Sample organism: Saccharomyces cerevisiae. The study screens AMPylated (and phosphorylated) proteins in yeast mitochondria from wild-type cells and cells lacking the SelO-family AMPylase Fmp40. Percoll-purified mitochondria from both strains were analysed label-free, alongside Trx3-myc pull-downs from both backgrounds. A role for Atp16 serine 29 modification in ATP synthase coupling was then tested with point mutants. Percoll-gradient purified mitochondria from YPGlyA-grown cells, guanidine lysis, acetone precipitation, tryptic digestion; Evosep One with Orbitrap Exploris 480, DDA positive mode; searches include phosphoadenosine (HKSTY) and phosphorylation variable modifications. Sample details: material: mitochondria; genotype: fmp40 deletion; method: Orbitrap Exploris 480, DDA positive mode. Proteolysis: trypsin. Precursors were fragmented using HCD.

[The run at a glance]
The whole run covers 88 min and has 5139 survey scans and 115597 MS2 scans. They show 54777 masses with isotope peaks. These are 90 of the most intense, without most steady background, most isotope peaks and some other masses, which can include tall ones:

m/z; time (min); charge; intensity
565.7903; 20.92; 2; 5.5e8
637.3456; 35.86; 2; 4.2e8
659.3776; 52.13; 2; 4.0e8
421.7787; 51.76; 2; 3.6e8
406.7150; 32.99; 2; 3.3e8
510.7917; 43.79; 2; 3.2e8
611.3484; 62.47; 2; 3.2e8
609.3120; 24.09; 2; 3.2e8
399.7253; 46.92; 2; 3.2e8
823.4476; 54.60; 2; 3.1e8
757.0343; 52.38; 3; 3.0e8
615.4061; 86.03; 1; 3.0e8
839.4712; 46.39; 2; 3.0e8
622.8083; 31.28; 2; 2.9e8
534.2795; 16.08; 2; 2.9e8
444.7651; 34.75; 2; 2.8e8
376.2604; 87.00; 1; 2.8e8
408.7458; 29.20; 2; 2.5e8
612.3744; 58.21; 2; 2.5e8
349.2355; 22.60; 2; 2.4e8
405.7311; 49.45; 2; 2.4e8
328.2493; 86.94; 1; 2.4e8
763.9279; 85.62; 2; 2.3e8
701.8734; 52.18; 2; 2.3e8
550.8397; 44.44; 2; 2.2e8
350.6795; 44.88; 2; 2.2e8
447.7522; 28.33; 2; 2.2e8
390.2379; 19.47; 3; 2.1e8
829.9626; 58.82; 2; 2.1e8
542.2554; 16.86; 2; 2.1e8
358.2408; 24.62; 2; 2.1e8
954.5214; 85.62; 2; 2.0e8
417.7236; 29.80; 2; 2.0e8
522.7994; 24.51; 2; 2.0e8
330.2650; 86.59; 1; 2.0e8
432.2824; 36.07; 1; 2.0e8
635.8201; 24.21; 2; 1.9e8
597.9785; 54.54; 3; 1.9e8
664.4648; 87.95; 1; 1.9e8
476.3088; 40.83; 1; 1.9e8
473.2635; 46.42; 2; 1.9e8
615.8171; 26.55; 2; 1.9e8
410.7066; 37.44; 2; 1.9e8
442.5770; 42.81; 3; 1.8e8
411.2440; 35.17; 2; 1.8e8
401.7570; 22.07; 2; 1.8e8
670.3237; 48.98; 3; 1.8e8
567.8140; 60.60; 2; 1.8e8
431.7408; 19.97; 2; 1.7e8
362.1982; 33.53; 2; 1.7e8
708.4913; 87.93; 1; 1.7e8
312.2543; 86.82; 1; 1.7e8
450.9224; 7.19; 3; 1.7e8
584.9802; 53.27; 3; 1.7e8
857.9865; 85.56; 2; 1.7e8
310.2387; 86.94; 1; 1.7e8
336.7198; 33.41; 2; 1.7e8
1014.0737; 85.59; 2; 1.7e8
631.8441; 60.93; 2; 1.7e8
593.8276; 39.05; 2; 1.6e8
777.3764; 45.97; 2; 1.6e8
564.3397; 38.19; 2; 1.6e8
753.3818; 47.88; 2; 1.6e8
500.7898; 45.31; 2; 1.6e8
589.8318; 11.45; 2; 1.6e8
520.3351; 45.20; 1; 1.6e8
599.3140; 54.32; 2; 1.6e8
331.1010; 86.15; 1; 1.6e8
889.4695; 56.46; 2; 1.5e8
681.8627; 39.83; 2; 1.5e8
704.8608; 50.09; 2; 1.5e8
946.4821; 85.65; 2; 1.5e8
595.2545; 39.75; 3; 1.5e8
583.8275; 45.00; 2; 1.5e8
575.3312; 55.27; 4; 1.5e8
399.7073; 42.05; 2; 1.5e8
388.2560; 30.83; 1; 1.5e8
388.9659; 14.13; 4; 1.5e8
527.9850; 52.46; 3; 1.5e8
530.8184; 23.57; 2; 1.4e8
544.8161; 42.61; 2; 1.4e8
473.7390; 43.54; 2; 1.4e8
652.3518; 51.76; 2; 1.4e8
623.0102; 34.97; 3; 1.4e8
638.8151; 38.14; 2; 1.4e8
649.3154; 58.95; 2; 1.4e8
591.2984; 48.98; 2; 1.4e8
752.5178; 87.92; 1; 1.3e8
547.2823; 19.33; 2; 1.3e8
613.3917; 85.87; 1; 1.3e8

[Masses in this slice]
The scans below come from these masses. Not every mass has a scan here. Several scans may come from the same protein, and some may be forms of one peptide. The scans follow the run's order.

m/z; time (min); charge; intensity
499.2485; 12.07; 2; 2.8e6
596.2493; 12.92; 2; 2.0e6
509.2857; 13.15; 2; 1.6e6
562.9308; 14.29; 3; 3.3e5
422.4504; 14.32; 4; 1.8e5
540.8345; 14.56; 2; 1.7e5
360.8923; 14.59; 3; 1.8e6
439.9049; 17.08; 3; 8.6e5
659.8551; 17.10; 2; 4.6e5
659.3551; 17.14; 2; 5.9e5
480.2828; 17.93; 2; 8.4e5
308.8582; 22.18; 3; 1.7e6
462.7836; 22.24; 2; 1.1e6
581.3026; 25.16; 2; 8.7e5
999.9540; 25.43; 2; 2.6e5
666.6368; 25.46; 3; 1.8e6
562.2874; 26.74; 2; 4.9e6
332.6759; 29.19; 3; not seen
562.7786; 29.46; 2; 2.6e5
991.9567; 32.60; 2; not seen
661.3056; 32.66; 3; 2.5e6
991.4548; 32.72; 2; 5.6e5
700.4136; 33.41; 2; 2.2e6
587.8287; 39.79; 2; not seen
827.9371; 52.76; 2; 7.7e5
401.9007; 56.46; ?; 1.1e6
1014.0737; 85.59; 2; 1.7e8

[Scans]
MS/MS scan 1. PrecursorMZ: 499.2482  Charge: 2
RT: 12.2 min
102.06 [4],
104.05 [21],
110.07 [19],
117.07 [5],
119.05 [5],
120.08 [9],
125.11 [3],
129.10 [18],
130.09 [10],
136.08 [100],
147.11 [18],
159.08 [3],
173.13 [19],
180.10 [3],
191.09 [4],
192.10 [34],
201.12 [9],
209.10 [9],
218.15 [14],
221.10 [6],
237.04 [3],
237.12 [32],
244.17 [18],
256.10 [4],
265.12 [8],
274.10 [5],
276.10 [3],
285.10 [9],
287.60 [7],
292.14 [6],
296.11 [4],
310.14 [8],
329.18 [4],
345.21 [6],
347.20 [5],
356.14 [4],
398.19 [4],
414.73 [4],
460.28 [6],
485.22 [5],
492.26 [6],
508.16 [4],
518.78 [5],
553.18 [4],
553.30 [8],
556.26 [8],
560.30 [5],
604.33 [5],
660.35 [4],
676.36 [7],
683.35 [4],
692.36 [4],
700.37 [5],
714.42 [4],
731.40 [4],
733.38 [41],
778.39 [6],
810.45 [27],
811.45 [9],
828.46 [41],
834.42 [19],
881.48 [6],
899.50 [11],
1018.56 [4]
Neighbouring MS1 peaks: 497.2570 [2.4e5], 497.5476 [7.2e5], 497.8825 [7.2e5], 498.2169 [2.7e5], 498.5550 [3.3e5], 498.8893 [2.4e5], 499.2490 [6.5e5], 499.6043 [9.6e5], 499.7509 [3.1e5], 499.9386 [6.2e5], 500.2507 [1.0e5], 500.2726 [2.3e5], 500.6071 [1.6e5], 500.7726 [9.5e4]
Ion assignments:
immonium E: 102.06
y1-18: 129.10
y1-17: 130.09
immonium Y: 136.08
y1: 147.11
y2-17: 201.12
y2: 218.15
a2: 237.12
internal GSE-18: 256.10
b2: 265.12
internal GSE: 274.10
y3-18: 329.18
y3: 347.20
y4: 460.28
y6: 676.36
y7: 733.38
y8: 834.42
Proposed peptide: YTGSELEAK
Certainty: almost certain, 99%
From: Uncharacterized mitochondrial outer membrane protein YPR098C (YPR098C, Q06089)

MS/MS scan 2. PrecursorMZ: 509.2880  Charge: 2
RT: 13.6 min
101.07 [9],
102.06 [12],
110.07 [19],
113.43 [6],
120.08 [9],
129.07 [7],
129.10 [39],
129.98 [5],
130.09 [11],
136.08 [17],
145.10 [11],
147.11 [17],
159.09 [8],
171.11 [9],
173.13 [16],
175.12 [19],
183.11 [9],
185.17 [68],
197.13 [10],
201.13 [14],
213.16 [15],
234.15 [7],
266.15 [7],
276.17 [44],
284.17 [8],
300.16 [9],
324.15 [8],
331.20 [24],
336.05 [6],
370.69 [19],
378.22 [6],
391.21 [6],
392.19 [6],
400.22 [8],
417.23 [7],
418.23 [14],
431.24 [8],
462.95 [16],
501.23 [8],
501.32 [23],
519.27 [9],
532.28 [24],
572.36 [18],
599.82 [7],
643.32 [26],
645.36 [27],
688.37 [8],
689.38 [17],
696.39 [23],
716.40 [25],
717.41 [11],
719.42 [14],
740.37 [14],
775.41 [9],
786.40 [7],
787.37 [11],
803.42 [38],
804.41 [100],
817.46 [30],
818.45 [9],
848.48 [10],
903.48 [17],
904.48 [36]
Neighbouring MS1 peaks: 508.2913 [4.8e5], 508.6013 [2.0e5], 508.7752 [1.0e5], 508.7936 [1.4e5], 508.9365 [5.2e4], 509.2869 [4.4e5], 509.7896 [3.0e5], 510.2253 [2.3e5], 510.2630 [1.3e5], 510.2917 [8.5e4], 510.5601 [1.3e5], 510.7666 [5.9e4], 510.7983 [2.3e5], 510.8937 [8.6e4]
Ion assignments:
y1-18: 129.10
y1-17: 130.09
y1: 147.11
a2: 173.13
b2-18: 183.11
b2: 201.13
y2: 234.15
b3-18: 284.17
y3: 331.20
y4-18: 400.22
y4: 418.23
y5: 532.28
y6: 645.36
y7: 716.40
y9: 904.48
Proposed peptide: LSTALNSPSK
Certainty: highly likely, 90%
From: Mitochondrial distribution and morphology protein 34 (MDM34, P53083)

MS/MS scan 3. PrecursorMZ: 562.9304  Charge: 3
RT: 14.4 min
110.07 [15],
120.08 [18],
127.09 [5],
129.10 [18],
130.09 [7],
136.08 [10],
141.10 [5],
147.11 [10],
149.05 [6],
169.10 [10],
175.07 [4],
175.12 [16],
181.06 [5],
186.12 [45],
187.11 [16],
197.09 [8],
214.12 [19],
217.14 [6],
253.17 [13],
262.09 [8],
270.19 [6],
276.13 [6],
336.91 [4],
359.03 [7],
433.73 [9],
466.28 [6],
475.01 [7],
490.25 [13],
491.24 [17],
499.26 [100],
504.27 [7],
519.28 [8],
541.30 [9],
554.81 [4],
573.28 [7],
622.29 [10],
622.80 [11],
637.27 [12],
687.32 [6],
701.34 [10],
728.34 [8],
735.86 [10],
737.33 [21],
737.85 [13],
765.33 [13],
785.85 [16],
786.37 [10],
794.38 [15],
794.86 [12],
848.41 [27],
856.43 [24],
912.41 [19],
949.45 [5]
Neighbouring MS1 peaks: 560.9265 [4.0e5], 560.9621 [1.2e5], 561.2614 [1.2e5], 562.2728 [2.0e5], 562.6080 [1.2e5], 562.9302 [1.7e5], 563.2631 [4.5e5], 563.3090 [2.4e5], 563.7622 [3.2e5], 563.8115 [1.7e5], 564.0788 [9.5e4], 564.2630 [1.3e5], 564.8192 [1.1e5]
Ion assignments:
immonium F: 120.08
immonium Y: 136.08
y1: 175.12
a2: 186.12
b2-17: 197.09
b2: 214.12
y6^2+: 433.73
y3: 466.28
y7^2+: 491.24
b5-18: 573.28
y9^2+: 622.29
y9^2+ isotope: 622.80
y11-18^2+: 728.34
y11^2+: 737.33
y12-17^2+: 785.85
Proposed peptide: VNTEFDDREDKYR
Certainty: almost certain, 99%
From: Probable endonuclease LCL3 (LCL3, P53153)

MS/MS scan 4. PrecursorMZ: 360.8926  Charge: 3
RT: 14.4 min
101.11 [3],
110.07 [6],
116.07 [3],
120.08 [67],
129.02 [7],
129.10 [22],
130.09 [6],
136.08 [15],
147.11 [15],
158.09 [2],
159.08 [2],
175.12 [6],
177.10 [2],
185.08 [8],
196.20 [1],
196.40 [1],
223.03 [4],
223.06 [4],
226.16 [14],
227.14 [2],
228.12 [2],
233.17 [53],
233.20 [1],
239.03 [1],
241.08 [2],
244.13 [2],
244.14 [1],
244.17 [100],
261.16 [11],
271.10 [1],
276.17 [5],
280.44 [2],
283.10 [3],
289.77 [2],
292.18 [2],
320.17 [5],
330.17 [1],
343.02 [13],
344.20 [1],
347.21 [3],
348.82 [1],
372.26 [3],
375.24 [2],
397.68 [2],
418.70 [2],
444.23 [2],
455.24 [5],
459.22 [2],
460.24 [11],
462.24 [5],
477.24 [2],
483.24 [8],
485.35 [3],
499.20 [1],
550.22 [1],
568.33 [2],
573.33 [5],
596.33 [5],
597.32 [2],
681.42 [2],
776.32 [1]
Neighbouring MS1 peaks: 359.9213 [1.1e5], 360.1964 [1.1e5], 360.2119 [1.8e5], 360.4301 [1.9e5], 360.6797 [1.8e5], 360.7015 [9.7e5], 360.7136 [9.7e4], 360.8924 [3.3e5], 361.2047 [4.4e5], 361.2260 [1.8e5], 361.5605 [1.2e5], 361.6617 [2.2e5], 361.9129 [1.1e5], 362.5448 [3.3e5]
Ion assignments:
immonium K: 101.11
y1-18: 129.10
y1-17: 130.09
immonium Y: 136.08
y1: 147.11
y2-18: 226.16
y2-17: 227.14
y2: 244.17
a2: 292.18
b2: 320.17
y3: 372.26
a3: 455.24
b3: 483.24
y4: 485.35
a4: 568.33
b4: 596.33
Proposed peptide: RYYLIKPK
Certainty: almost certain, 99%
From: Mitochondrial import inner membrane translocase subunit TIM21 (TIM21, P53220)

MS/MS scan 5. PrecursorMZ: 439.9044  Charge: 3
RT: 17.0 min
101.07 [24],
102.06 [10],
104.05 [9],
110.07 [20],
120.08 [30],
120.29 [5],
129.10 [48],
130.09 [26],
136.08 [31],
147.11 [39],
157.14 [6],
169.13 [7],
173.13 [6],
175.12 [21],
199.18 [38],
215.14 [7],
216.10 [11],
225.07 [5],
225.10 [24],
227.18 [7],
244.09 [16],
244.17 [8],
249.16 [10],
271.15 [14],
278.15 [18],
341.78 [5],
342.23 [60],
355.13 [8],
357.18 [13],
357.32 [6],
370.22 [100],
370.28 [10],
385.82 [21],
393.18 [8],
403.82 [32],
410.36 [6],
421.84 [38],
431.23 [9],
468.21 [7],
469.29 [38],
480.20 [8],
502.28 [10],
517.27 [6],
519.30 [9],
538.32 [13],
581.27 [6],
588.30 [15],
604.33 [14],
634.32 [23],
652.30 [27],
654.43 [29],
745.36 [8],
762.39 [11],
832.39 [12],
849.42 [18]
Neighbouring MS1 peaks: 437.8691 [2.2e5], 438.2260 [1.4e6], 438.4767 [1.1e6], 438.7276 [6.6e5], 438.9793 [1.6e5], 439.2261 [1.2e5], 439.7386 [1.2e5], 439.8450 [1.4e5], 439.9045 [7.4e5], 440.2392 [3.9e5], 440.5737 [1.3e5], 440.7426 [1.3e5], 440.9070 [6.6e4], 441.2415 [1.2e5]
Ion assignments:
immonium Q: 101.07
immonium M: 104.05
y1-18: 129.10
y1-17: 130.09
y1: 147.11
b3: 271.15
y2: 278.15
a4: 342.23
internal DQL: 357.18
b4: 370.22
b5: 469.29
y4-17: 502.28
y4: 519.30
b6-18: 538.32
y5: 634.32
y6-17: 745.36
y6: 762.39
y7-17: 832.39
y7: 849.42
Proposed peptide: RGGVVSQDQLMK
Certainty: almost certain, 99%
From: Cytochrome oxidase assembly protein SHY1 (SHY1, P53266)

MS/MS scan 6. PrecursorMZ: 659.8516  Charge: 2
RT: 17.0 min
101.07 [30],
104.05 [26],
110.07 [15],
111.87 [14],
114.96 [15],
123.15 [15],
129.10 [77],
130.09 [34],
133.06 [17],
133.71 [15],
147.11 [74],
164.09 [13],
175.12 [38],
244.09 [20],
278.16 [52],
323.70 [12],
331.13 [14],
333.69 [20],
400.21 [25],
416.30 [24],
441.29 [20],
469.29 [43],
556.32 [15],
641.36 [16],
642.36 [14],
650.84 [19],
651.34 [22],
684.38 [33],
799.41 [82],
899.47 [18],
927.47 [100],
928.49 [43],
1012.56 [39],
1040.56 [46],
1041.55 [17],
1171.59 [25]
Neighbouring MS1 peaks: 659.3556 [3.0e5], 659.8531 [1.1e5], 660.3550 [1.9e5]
Ion assignments:
immonium Q: 101.07
immonium M: 104.05
y1-18: 129.10
y1-17: 130.09
y1: 147.11
internal QD: 244.09
y2: 278.16
internal SQD: 331.13
b7-18^2+: 333.69
b8^2+: 400.21
a5: 441.29
b5: 469.29
b6: 556.32
precursor-17^2+: 650.84
precursor-17^2+ isotope: 651.34
b7: 684.38
b8: 799.41
b9: 927.47
a10: 1012.56
b10: 1040.56
b11: 1171.59
Proposed peptide: RGGVVSQDQLMK via the M+1 peak
Certainty: highly likely, 90%
From: Cytochrome oxidase assembly protein SHY1 (SHY1, P53266)

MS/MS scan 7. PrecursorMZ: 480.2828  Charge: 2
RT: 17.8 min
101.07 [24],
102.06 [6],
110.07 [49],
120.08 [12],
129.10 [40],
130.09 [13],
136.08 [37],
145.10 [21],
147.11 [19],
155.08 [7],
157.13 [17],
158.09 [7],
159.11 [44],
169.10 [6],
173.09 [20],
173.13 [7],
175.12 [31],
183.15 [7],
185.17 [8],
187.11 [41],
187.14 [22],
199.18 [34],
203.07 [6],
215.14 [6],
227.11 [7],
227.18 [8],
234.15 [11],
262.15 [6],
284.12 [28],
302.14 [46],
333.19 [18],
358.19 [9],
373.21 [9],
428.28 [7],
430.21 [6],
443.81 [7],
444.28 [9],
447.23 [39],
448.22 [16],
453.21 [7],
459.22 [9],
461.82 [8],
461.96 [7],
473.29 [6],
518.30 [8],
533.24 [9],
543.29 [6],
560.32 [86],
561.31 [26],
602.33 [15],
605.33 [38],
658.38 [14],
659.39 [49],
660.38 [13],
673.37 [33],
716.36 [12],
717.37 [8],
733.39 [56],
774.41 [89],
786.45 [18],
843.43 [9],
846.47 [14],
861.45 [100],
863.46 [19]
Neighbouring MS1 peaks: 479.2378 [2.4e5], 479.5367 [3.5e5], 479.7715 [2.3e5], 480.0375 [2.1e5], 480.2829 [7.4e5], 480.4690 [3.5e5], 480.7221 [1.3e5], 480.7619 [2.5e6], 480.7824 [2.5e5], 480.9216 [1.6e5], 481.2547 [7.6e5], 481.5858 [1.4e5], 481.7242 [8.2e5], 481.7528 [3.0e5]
Ion assignments:
immonium Q: 101.07
immonium E: 102.06
y1-17: 158.09
y1: 175.12
a2: 199.18
b2: 227.18
y6-18^2+: 358.19
y4: 518.30
y5: 605.33
y6-17: 716.36
y6: 733.39
y7: 846.47
Proposed peptide: ILQSTIER
Certainty: almost certain, 99%
From: Mitochondrial distribution and morphology protein 34 (MDM34, P53083)
Apparently also in the isolation window: VSDVLNASR (2+), giving b2 187.11, y2 262.15, b3 302.14, y3 333.19, y4 447.23, y5 560.32, y6 659.39, y7 774.41, y8 861.45

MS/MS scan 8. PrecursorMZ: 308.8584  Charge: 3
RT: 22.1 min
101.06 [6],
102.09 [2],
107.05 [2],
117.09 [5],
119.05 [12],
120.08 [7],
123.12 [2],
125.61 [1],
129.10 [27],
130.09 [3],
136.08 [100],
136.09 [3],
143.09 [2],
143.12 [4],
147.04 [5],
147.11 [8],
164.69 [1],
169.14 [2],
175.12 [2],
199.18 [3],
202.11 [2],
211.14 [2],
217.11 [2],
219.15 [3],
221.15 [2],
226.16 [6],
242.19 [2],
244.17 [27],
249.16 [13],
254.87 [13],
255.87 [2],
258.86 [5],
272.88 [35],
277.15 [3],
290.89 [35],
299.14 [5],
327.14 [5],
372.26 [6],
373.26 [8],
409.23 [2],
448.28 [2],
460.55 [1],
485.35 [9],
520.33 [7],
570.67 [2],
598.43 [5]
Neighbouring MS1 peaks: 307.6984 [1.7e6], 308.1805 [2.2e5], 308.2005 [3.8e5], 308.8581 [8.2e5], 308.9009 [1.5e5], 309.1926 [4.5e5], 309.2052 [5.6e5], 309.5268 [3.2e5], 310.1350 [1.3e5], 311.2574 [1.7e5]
Compared with scan 4, this peptide measures about 156.10 Da lighter. The peaks in common include that scan's y1, y2, y3 and y4. Shifted by that mass: that scan's b3 to 327.14 (b2 here).
Ion assignments:
y1-18: 129.10
y1-17: 130.09
immonium Y: 136.08
y1: 147.11
y2-18: 226.16
internal IK: 242.19
y2: 244.17
internal YL-28: 249.16
internal YL: 277.15
a2: 299.14
b2: 327.14
y3: 372.26
y4: 485.35
y5: 598.43
Proposed peptide: YYLIKPK
Certainty: almost certain, 98%
From: Mitochondrial import inner membrane translocase subunit TIM21 (TIM21, P53220) (or a close relative)

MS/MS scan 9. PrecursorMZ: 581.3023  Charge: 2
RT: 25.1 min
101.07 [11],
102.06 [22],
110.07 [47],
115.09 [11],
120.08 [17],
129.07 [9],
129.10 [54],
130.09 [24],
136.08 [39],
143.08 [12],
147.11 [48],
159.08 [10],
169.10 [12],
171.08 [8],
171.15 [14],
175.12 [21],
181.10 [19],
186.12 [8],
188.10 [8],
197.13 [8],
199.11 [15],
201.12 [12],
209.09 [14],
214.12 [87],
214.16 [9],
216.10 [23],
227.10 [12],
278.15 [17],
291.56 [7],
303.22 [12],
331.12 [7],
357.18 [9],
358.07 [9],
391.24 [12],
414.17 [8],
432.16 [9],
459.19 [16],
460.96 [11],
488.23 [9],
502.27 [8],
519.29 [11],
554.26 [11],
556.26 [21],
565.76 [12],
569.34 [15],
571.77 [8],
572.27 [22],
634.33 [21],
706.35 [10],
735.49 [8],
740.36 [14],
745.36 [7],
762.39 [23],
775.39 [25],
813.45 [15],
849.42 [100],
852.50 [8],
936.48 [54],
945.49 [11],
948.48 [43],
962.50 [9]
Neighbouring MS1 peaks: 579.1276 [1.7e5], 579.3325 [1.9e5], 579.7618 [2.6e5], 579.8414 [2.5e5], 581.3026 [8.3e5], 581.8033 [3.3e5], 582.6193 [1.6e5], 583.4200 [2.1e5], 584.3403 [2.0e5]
Compared with scan 5, the neutral mass is about 156.10 Da lighter. Recurring here: that scan's y1, y2, y4, y5, y6 and y7. Shifted by that mass: scan 5's b4 to 214.12 (b3 here).
Ion assignments:
immonium Q: 101.07
y1-18: 129.10
y1-17: 130.09
y1: 147.11
a3: 186.12
b3: 214.12
y2: 278.15
internal DQL: 357.18
y3: 391.24
internal SQDQ: 459.19
y4-17: 502.27
y4: 519.29
y5: 634.33
y6-17: 745.36
y6: 762.39
y7: 849.42
y8: 948.48
Proposed peptide: GGVVSQDQLMK
Certainty: almost certain, 99%
From: Cytochrome oxidase assembly protein SHY1 (SHY1, P53266)

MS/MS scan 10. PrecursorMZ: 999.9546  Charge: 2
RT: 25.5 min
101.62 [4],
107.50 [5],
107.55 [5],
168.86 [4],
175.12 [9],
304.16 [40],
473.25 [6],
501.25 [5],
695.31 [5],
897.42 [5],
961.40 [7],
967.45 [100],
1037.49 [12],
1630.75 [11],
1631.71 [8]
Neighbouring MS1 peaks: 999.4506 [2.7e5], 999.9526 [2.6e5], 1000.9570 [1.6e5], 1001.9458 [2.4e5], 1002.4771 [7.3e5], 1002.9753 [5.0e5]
Ion assignments:
y1: 175.12
y2: 304.16
a4: 473.25
b4: 501.25
y5: 695.31
b8: 961.40
precursor-64^2+: 967.45
y8: 1037.49
b14-64: 1630.75
Proposed peptide: SRQEM(ox)PTDQTIEFDER via the M+1 peak
Certainty: highly likely, 90%
From: Cytochrome oxidase assembly protein SHY1 (SHY1, P53266)

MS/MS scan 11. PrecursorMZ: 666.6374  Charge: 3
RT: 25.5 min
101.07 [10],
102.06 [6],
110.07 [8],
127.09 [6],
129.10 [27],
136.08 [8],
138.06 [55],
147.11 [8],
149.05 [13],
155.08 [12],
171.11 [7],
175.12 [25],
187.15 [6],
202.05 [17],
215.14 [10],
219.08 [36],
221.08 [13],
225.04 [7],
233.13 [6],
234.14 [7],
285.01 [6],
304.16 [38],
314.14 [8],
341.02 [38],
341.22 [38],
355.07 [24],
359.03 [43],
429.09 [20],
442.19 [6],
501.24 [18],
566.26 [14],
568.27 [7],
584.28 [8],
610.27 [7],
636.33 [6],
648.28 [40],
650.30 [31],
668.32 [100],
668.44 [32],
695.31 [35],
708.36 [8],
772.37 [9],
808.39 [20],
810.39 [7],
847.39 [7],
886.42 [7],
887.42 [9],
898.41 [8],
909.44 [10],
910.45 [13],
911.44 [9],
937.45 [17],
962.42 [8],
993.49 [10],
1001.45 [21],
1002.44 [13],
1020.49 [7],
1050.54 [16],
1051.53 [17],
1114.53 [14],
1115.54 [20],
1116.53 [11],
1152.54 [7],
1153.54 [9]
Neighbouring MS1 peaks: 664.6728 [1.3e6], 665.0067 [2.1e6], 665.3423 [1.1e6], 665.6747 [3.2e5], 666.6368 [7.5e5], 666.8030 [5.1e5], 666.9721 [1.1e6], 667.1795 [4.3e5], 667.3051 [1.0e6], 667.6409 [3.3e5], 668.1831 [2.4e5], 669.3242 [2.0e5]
Ion assignments:
immonium Q: 101.07
immonium E: 102.06
y1: 175.12
y2: 304.16
b4: 501.24
y4: 566.26
b5-64: 584.28
b5: 648.28
y5: 695.31
y6: 808.39
y7: 909.44
y8-17: 1020.49
y9: 1152.54
y9 isotope: 1153.54
Proposed peptide: SRQEM(ox)PTDQTIEFDER
Certainty: almost certain, 99%
From: Cytochrome oxidase assembly protein SHY1 (SHY1, P53266)

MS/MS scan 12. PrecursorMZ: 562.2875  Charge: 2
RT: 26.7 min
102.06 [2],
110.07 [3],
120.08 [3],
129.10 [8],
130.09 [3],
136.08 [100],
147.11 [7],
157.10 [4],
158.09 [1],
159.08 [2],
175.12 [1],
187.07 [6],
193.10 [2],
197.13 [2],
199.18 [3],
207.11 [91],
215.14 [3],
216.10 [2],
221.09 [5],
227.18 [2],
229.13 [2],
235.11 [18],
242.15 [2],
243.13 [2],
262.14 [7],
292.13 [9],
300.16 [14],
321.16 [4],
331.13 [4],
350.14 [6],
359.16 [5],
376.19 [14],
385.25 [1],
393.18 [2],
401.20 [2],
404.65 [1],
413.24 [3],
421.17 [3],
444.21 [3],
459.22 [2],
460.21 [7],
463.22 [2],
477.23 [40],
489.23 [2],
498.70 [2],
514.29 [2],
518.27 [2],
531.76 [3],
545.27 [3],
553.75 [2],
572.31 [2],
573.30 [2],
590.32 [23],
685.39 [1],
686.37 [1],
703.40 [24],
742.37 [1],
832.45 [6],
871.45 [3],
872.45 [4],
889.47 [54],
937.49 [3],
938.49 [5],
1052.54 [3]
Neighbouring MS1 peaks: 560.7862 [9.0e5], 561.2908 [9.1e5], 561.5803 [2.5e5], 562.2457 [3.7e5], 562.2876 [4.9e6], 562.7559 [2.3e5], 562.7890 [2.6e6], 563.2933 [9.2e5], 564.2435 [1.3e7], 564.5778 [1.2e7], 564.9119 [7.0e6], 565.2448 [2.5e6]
Ion assignments:
immonium E: 102.06
y1-18: 129.10
y1-17: 130.09
immonium Y: 136.08
y1: 147.11
internal GE-28: 159.08
internal GE: 187.07
internal YG-28: 193.10
internal IT-18: 197.13
internal LI-28: 199.18
a2: 207.11
internal IT: 215.14
internal TN: 216.10
internal YG: 221.09
internal LI: 227.18
b2: 235.11
internal EL: 243.13
y2: 262.14
b3: 292.13
internal GEL: 300.16
internal TND: 331.13
internal YGE: 350.14
y3-17: 359.16
y3: 376.19
a4: 393.18
internal GELI: 413.24
b4: 421.17
internal ITND: 444.21
y4-18: 459.22
y4-17: 460.21
internal YGEL: 463.22
y4: 477.23
y5-18: 572.31
y5: 590.32
y6-18: 685.39
y6-17: 686.37
y6: 703.40
y7: 832.45
y8-18: 871.45
y8: 889.47
y9: 1052.54
Proposed peptide: AYGELITNDK
Certainty: almost certain, 99%
From: Mitochondrial import inner membrane translocase subunit TIM21 (TIM21, P53220)

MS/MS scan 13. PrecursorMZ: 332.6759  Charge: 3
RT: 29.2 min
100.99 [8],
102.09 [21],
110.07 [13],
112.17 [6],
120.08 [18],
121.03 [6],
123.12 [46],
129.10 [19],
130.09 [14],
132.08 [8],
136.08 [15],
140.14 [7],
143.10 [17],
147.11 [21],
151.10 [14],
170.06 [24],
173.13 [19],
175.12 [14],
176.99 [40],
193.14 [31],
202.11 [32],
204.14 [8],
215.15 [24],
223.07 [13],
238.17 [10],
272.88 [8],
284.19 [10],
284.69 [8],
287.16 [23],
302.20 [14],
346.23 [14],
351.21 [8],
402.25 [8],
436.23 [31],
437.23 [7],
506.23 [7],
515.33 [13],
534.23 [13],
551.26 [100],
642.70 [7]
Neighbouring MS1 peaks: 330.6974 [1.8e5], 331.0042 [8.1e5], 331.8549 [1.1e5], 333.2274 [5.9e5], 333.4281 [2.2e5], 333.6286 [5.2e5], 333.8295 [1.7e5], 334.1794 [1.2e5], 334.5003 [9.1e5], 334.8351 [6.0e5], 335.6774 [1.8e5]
Ion assignments: nothing assigned
Proposed peptide: unknown

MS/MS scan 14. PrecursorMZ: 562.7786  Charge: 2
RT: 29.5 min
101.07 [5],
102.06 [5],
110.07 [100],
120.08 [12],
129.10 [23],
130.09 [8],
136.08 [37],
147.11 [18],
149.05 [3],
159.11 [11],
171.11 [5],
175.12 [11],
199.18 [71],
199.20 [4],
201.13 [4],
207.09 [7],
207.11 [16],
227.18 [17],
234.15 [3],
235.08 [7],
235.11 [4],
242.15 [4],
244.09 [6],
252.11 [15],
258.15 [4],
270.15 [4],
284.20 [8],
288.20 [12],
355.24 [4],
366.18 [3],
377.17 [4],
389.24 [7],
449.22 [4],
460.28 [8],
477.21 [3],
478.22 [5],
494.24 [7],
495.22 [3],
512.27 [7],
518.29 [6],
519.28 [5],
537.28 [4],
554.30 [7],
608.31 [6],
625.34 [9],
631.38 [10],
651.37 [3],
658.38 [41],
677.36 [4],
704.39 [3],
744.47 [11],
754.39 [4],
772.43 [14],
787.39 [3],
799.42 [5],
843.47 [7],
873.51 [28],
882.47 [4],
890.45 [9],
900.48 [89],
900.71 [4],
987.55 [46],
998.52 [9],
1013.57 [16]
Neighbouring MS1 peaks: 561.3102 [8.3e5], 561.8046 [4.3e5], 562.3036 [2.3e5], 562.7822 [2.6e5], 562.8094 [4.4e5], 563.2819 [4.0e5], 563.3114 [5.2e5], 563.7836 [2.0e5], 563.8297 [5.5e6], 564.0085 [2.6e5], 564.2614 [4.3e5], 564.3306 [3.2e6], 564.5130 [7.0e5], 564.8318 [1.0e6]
Against scan 12, the neutral mass is about 0.98 Da heavier. The peaks in common include scan 12's b2 and y1. Shifted by that mass: that scan's y3 to 377.17, y4 to 478.22, y6 to 704.39, y8 to 890.45.
Ion assignments:
immonium E: 102.06
y1-18: 129.10
y1-17: 130.09
immonium Y: 136.08
y1: 147.11
a2: 207.11
b2: 235.11
y3: 377.17
y4: 478.22
y6: 704.39
y8: 890.45
Proposed peptide: AYGELITN(deam)DK
Certainty: about even, 55%
Also possible: something unlisted (about even, 45%)
From: Mitochondrial import inner membrane translocase subunit TIM21 (TIM21, P53220), if the peptide is right

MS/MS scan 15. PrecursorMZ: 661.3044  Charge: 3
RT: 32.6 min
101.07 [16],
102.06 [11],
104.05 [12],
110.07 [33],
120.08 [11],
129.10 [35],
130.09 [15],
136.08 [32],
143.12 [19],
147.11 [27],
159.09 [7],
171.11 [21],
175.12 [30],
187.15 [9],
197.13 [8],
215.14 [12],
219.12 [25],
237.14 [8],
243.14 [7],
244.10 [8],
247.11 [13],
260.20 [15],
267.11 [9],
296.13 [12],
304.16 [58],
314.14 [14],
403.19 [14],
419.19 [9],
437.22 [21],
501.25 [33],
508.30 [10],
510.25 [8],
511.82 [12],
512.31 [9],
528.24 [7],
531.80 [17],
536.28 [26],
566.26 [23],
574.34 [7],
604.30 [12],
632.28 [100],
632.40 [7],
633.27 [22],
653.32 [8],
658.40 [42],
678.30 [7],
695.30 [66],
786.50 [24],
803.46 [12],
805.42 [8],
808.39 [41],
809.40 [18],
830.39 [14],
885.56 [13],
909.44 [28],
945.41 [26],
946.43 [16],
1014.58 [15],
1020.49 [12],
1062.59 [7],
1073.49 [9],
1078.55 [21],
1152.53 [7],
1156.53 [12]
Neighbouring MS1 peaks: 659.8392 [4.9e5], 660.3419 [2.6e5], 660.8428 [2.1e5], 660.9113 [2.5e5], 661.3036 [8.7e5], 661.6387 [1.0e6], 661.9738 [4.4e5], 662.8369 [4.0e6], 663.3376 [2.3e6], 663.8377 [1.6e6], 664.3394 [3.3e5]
Compared with scan 11, this peptide measures about 16.00 Da lighter. Shared peaks include that scan's b4, y1, y2, y4, y5, y6, y7 and y9. Shifted by that mass: that scan's b5 to 632.28.
Ion assignments:
immonium Q: 101.07
immonium E: 102.06
immonium M: 104.05
immonium F: 120.08
y1: 175.12
internal PTD-18: 296.13
y2: 304.16
internal PTD: 314.14
y3: 419.19
b4: 501.25
y8-18^2+: 510.25
b9-18^2+: 528.24
y4: 566.26
b5: 632.28
y5: 695.30
y6: 808.39
b7: 830.39
y7: 909.44
b8: 945.41
y8-17: 1020.49
b9: 1073.49
y9: 1152.53
b10-18: 1156.53
Proposed peptide: SRQEMPTDQTIEFDER
Certainty: almost certain, 99%
From: Cytochrome oxidase assembly protein SHY1 (SHY1, P53266)

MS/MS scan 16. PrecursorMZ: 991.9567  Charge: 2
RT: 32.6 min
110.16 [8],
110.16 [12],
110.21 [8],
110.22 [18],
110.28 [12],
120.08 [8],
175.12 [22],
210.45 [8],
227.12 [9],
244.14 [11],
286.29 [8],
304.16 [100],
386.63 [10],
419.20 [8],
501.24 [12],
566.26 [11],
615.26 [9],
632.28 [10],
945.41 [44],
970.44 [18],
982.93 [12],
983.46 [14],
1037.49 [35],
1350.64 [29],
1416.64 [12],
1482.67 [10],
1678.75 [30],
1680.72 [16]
Ion assignments:
immonium F: 120.08
y1: 175.12
b2-17: 227.12
b2: 244.14
y2: 304.16
b4: 501.24
y4: 566.26
b5-17: 615.26
b5: 632.28
b8: 945.41
precursor-17^2+: 982.93
y8: 1037.49
b12: 1416.64
b14: 1678.75
Proposed peptide: SRQEMPTDQTIEFDER via the M+1 peak
Certainty: highly likely, 90%
From: Cytochrome oxidase assembly protein SHY1 (SHY1, P53266)

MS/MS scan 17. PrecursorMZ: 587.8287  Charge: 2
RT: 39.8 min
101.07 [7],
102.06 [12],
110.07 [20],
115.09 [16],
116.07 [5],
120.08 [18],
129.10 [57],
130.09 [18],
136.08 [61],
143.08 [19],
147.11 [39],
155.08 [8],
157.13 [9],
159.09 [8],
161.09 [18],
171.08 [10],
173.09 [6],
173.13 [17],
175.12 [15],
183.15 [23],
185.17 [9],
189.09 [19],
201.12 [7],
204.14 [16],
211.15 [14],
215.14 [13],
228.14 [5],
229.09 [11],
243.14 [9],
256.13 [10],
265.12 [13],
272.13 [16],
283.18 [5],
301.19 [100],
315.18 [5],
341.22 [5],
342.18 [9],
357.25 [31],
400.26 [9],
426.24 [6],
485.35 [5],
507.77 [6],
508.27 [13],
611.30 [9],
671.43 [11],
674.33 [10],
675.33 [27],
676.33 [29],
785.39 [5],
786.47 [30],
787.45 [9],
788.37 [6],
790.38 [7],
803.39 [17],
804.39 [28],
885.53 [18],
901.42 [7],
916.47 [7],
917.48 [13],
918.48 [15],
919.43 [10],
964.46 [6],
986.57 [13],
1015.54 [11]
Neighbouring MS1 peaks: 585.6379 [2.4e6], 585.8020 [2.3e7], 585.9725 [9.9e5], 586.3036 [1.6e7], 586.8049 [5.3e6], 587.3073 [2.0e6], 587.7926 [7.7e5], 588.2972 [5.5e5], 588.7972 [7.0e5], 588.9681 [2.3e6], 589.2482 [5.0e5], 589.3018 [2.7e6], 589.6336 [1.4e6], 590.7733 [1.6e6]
Ion assignments:
y1-18: 129.10
y1-17: 130.09
y1: 147.11
immonium W: 159.09
a2: 161.09
b2-18: 171.08
b2: 189.09
b3-18: 272.13
y3: 357.25
y4: 485.35
y5: 671.43
y7: 885.53
y8: 986.57
Proposed peptide: TSTVDWKPIK
Certainty: almost certain, 99%
From: Cytochrome oxidase assembly protein SHY1 (SHY1, P53266)

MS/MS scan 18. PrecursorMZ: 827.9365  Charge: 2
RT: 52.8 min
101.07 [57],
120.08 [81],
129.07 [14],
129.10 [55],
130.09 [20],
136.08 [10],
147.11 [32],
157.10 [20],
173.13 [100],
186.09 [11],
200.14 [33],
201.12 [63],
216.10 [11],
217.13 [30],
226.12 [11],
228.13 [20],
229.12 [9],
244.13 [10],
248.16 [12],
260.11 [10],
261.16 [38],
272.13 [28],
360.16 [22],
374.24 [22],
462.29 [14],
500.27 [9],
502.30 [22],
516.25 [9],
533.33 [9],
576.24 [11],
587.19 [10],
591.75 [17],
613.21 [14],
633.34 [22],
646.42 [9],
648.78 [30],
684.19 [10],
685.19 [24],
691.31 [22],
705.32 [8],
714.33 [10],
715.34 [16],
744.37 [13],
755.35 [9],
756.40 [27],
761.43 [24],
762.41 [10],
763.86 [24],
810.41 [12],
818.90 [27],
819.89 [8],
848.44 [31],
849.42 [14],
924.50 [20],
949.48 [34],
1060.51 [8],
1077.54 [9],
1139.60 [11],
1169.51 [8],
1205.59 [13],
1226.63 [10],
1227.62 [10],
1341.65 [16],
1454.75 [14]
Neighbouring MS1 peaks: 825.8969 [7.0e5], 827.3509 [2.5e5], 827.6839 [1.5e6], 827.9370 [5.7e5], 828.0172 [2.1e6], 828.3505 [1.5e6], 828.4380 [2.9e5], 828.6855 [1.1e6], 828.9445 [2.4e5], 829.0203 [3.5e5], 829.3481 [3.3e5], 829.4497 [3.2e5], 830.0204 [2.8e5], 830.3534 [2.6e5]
Ion assignments:
immonium Q: 101.07
y1-18: 129.10
y1-17: 130.09
immonium Y: 136.08
y1: 147.11
a2: 173.13
b2: 201.12
y2: 248.16
y4: 462.29
y5: 533.33
y6: 646.42
b7-17: 714.33
y7: 761.43
y8: 924.50
y10: 1139.60
y11: 1226.63
y12: 1341.65
y13: 1454.75
Proposed peptide: TVLDSSQYDLATITK
Certainty: almost certain, 99%
From: Mitochondrial distribution and morphology protein 34 (MDM34, P53083)

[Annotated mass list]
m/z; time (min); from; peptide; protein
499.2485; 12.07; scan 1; YTGSELEAK; YPR098C
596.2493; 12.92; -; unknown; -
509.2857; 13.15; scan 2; LSTALNSPSK; MDM34
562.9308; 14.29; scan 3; VNTEFDDREDKYR; LCL3
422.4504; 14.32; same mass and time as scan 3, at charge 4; VNTEFDDREDKYR; LCL3
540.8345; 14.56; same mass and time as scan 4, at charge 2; RYYLIKPK; TIM21
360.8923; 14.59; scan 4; RYYLIKPK; TIM21
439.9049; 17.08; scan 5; RGGVVSQDQLMK; SHY1
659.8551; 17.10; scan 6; RGGVVSQDQLMK via the M+1 peak; SHY1
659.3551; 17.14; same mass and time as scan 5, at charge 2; RGGVVSQDQLMK; SHY1
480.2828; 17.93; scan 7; ILQSTIER; MDM34
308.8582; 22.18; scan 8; YYLIKPK; TIM21 (or a close relative)
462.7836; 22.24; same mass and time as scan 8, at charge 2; YYLIKPK; TIM21 (or a close relative)
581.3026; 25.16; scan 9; GGVVSQDQLMK; SHY1
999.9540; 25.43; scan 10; SRQEM(ox)PTDQTIEFDER via the M+1 peak; SHY1
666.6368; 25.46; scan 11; SRQEM(ox)PTDQTIEFDER; SHY1
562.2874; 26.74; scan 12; AYGELITNDK; TIM21
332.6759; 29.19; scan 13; unknown; -
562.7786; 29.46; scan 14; AYGELITN(deam)DK (uncertain); TIM21, if the peptide is right
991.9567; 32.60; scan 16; SRQEMPTDQTIEFDER via the M+1 peak; SHY1
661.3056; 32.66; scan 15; SRQEMPTDQTIEFDER; SHY1
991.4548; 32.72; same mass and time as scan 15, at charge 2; SRQEMPTDQTIEFDER; SHY1
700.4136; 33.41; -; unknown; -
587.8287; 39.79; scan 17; TSTVDWKPIK; SHY1
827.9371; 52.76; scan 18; TVLDSSQYDLATITK; MDM34
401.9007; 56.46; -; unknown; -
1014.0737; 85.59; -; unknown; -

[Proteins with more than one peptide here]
- Scans 2, 7 and 18: 3 peptides of Mitochondrial distribution and morphology protein 34 (MDM34, P53083). These scans cover residues 23-32, 160-167 and 316-330 of its 459 residues.
- Scans 4, 8 and 12: 3 peptides of Mitochondrial import inner membrane translocase subunit TIM21 (TIM21, P53220). These scans cover residues 140-149 and 212-219 of its 239 residues. 1 of the peptides could also come from a close relative. Scan 14 may belong here too.
- Scans 5, 6, 9, 10, 11, 15, 16 and 17: 4 peptides of Cytochrome oxidase assembly protein SHY1 (SHY1, P53266). These scans cover residues 44-53, 305-320 and 368-379 of its 389 residues.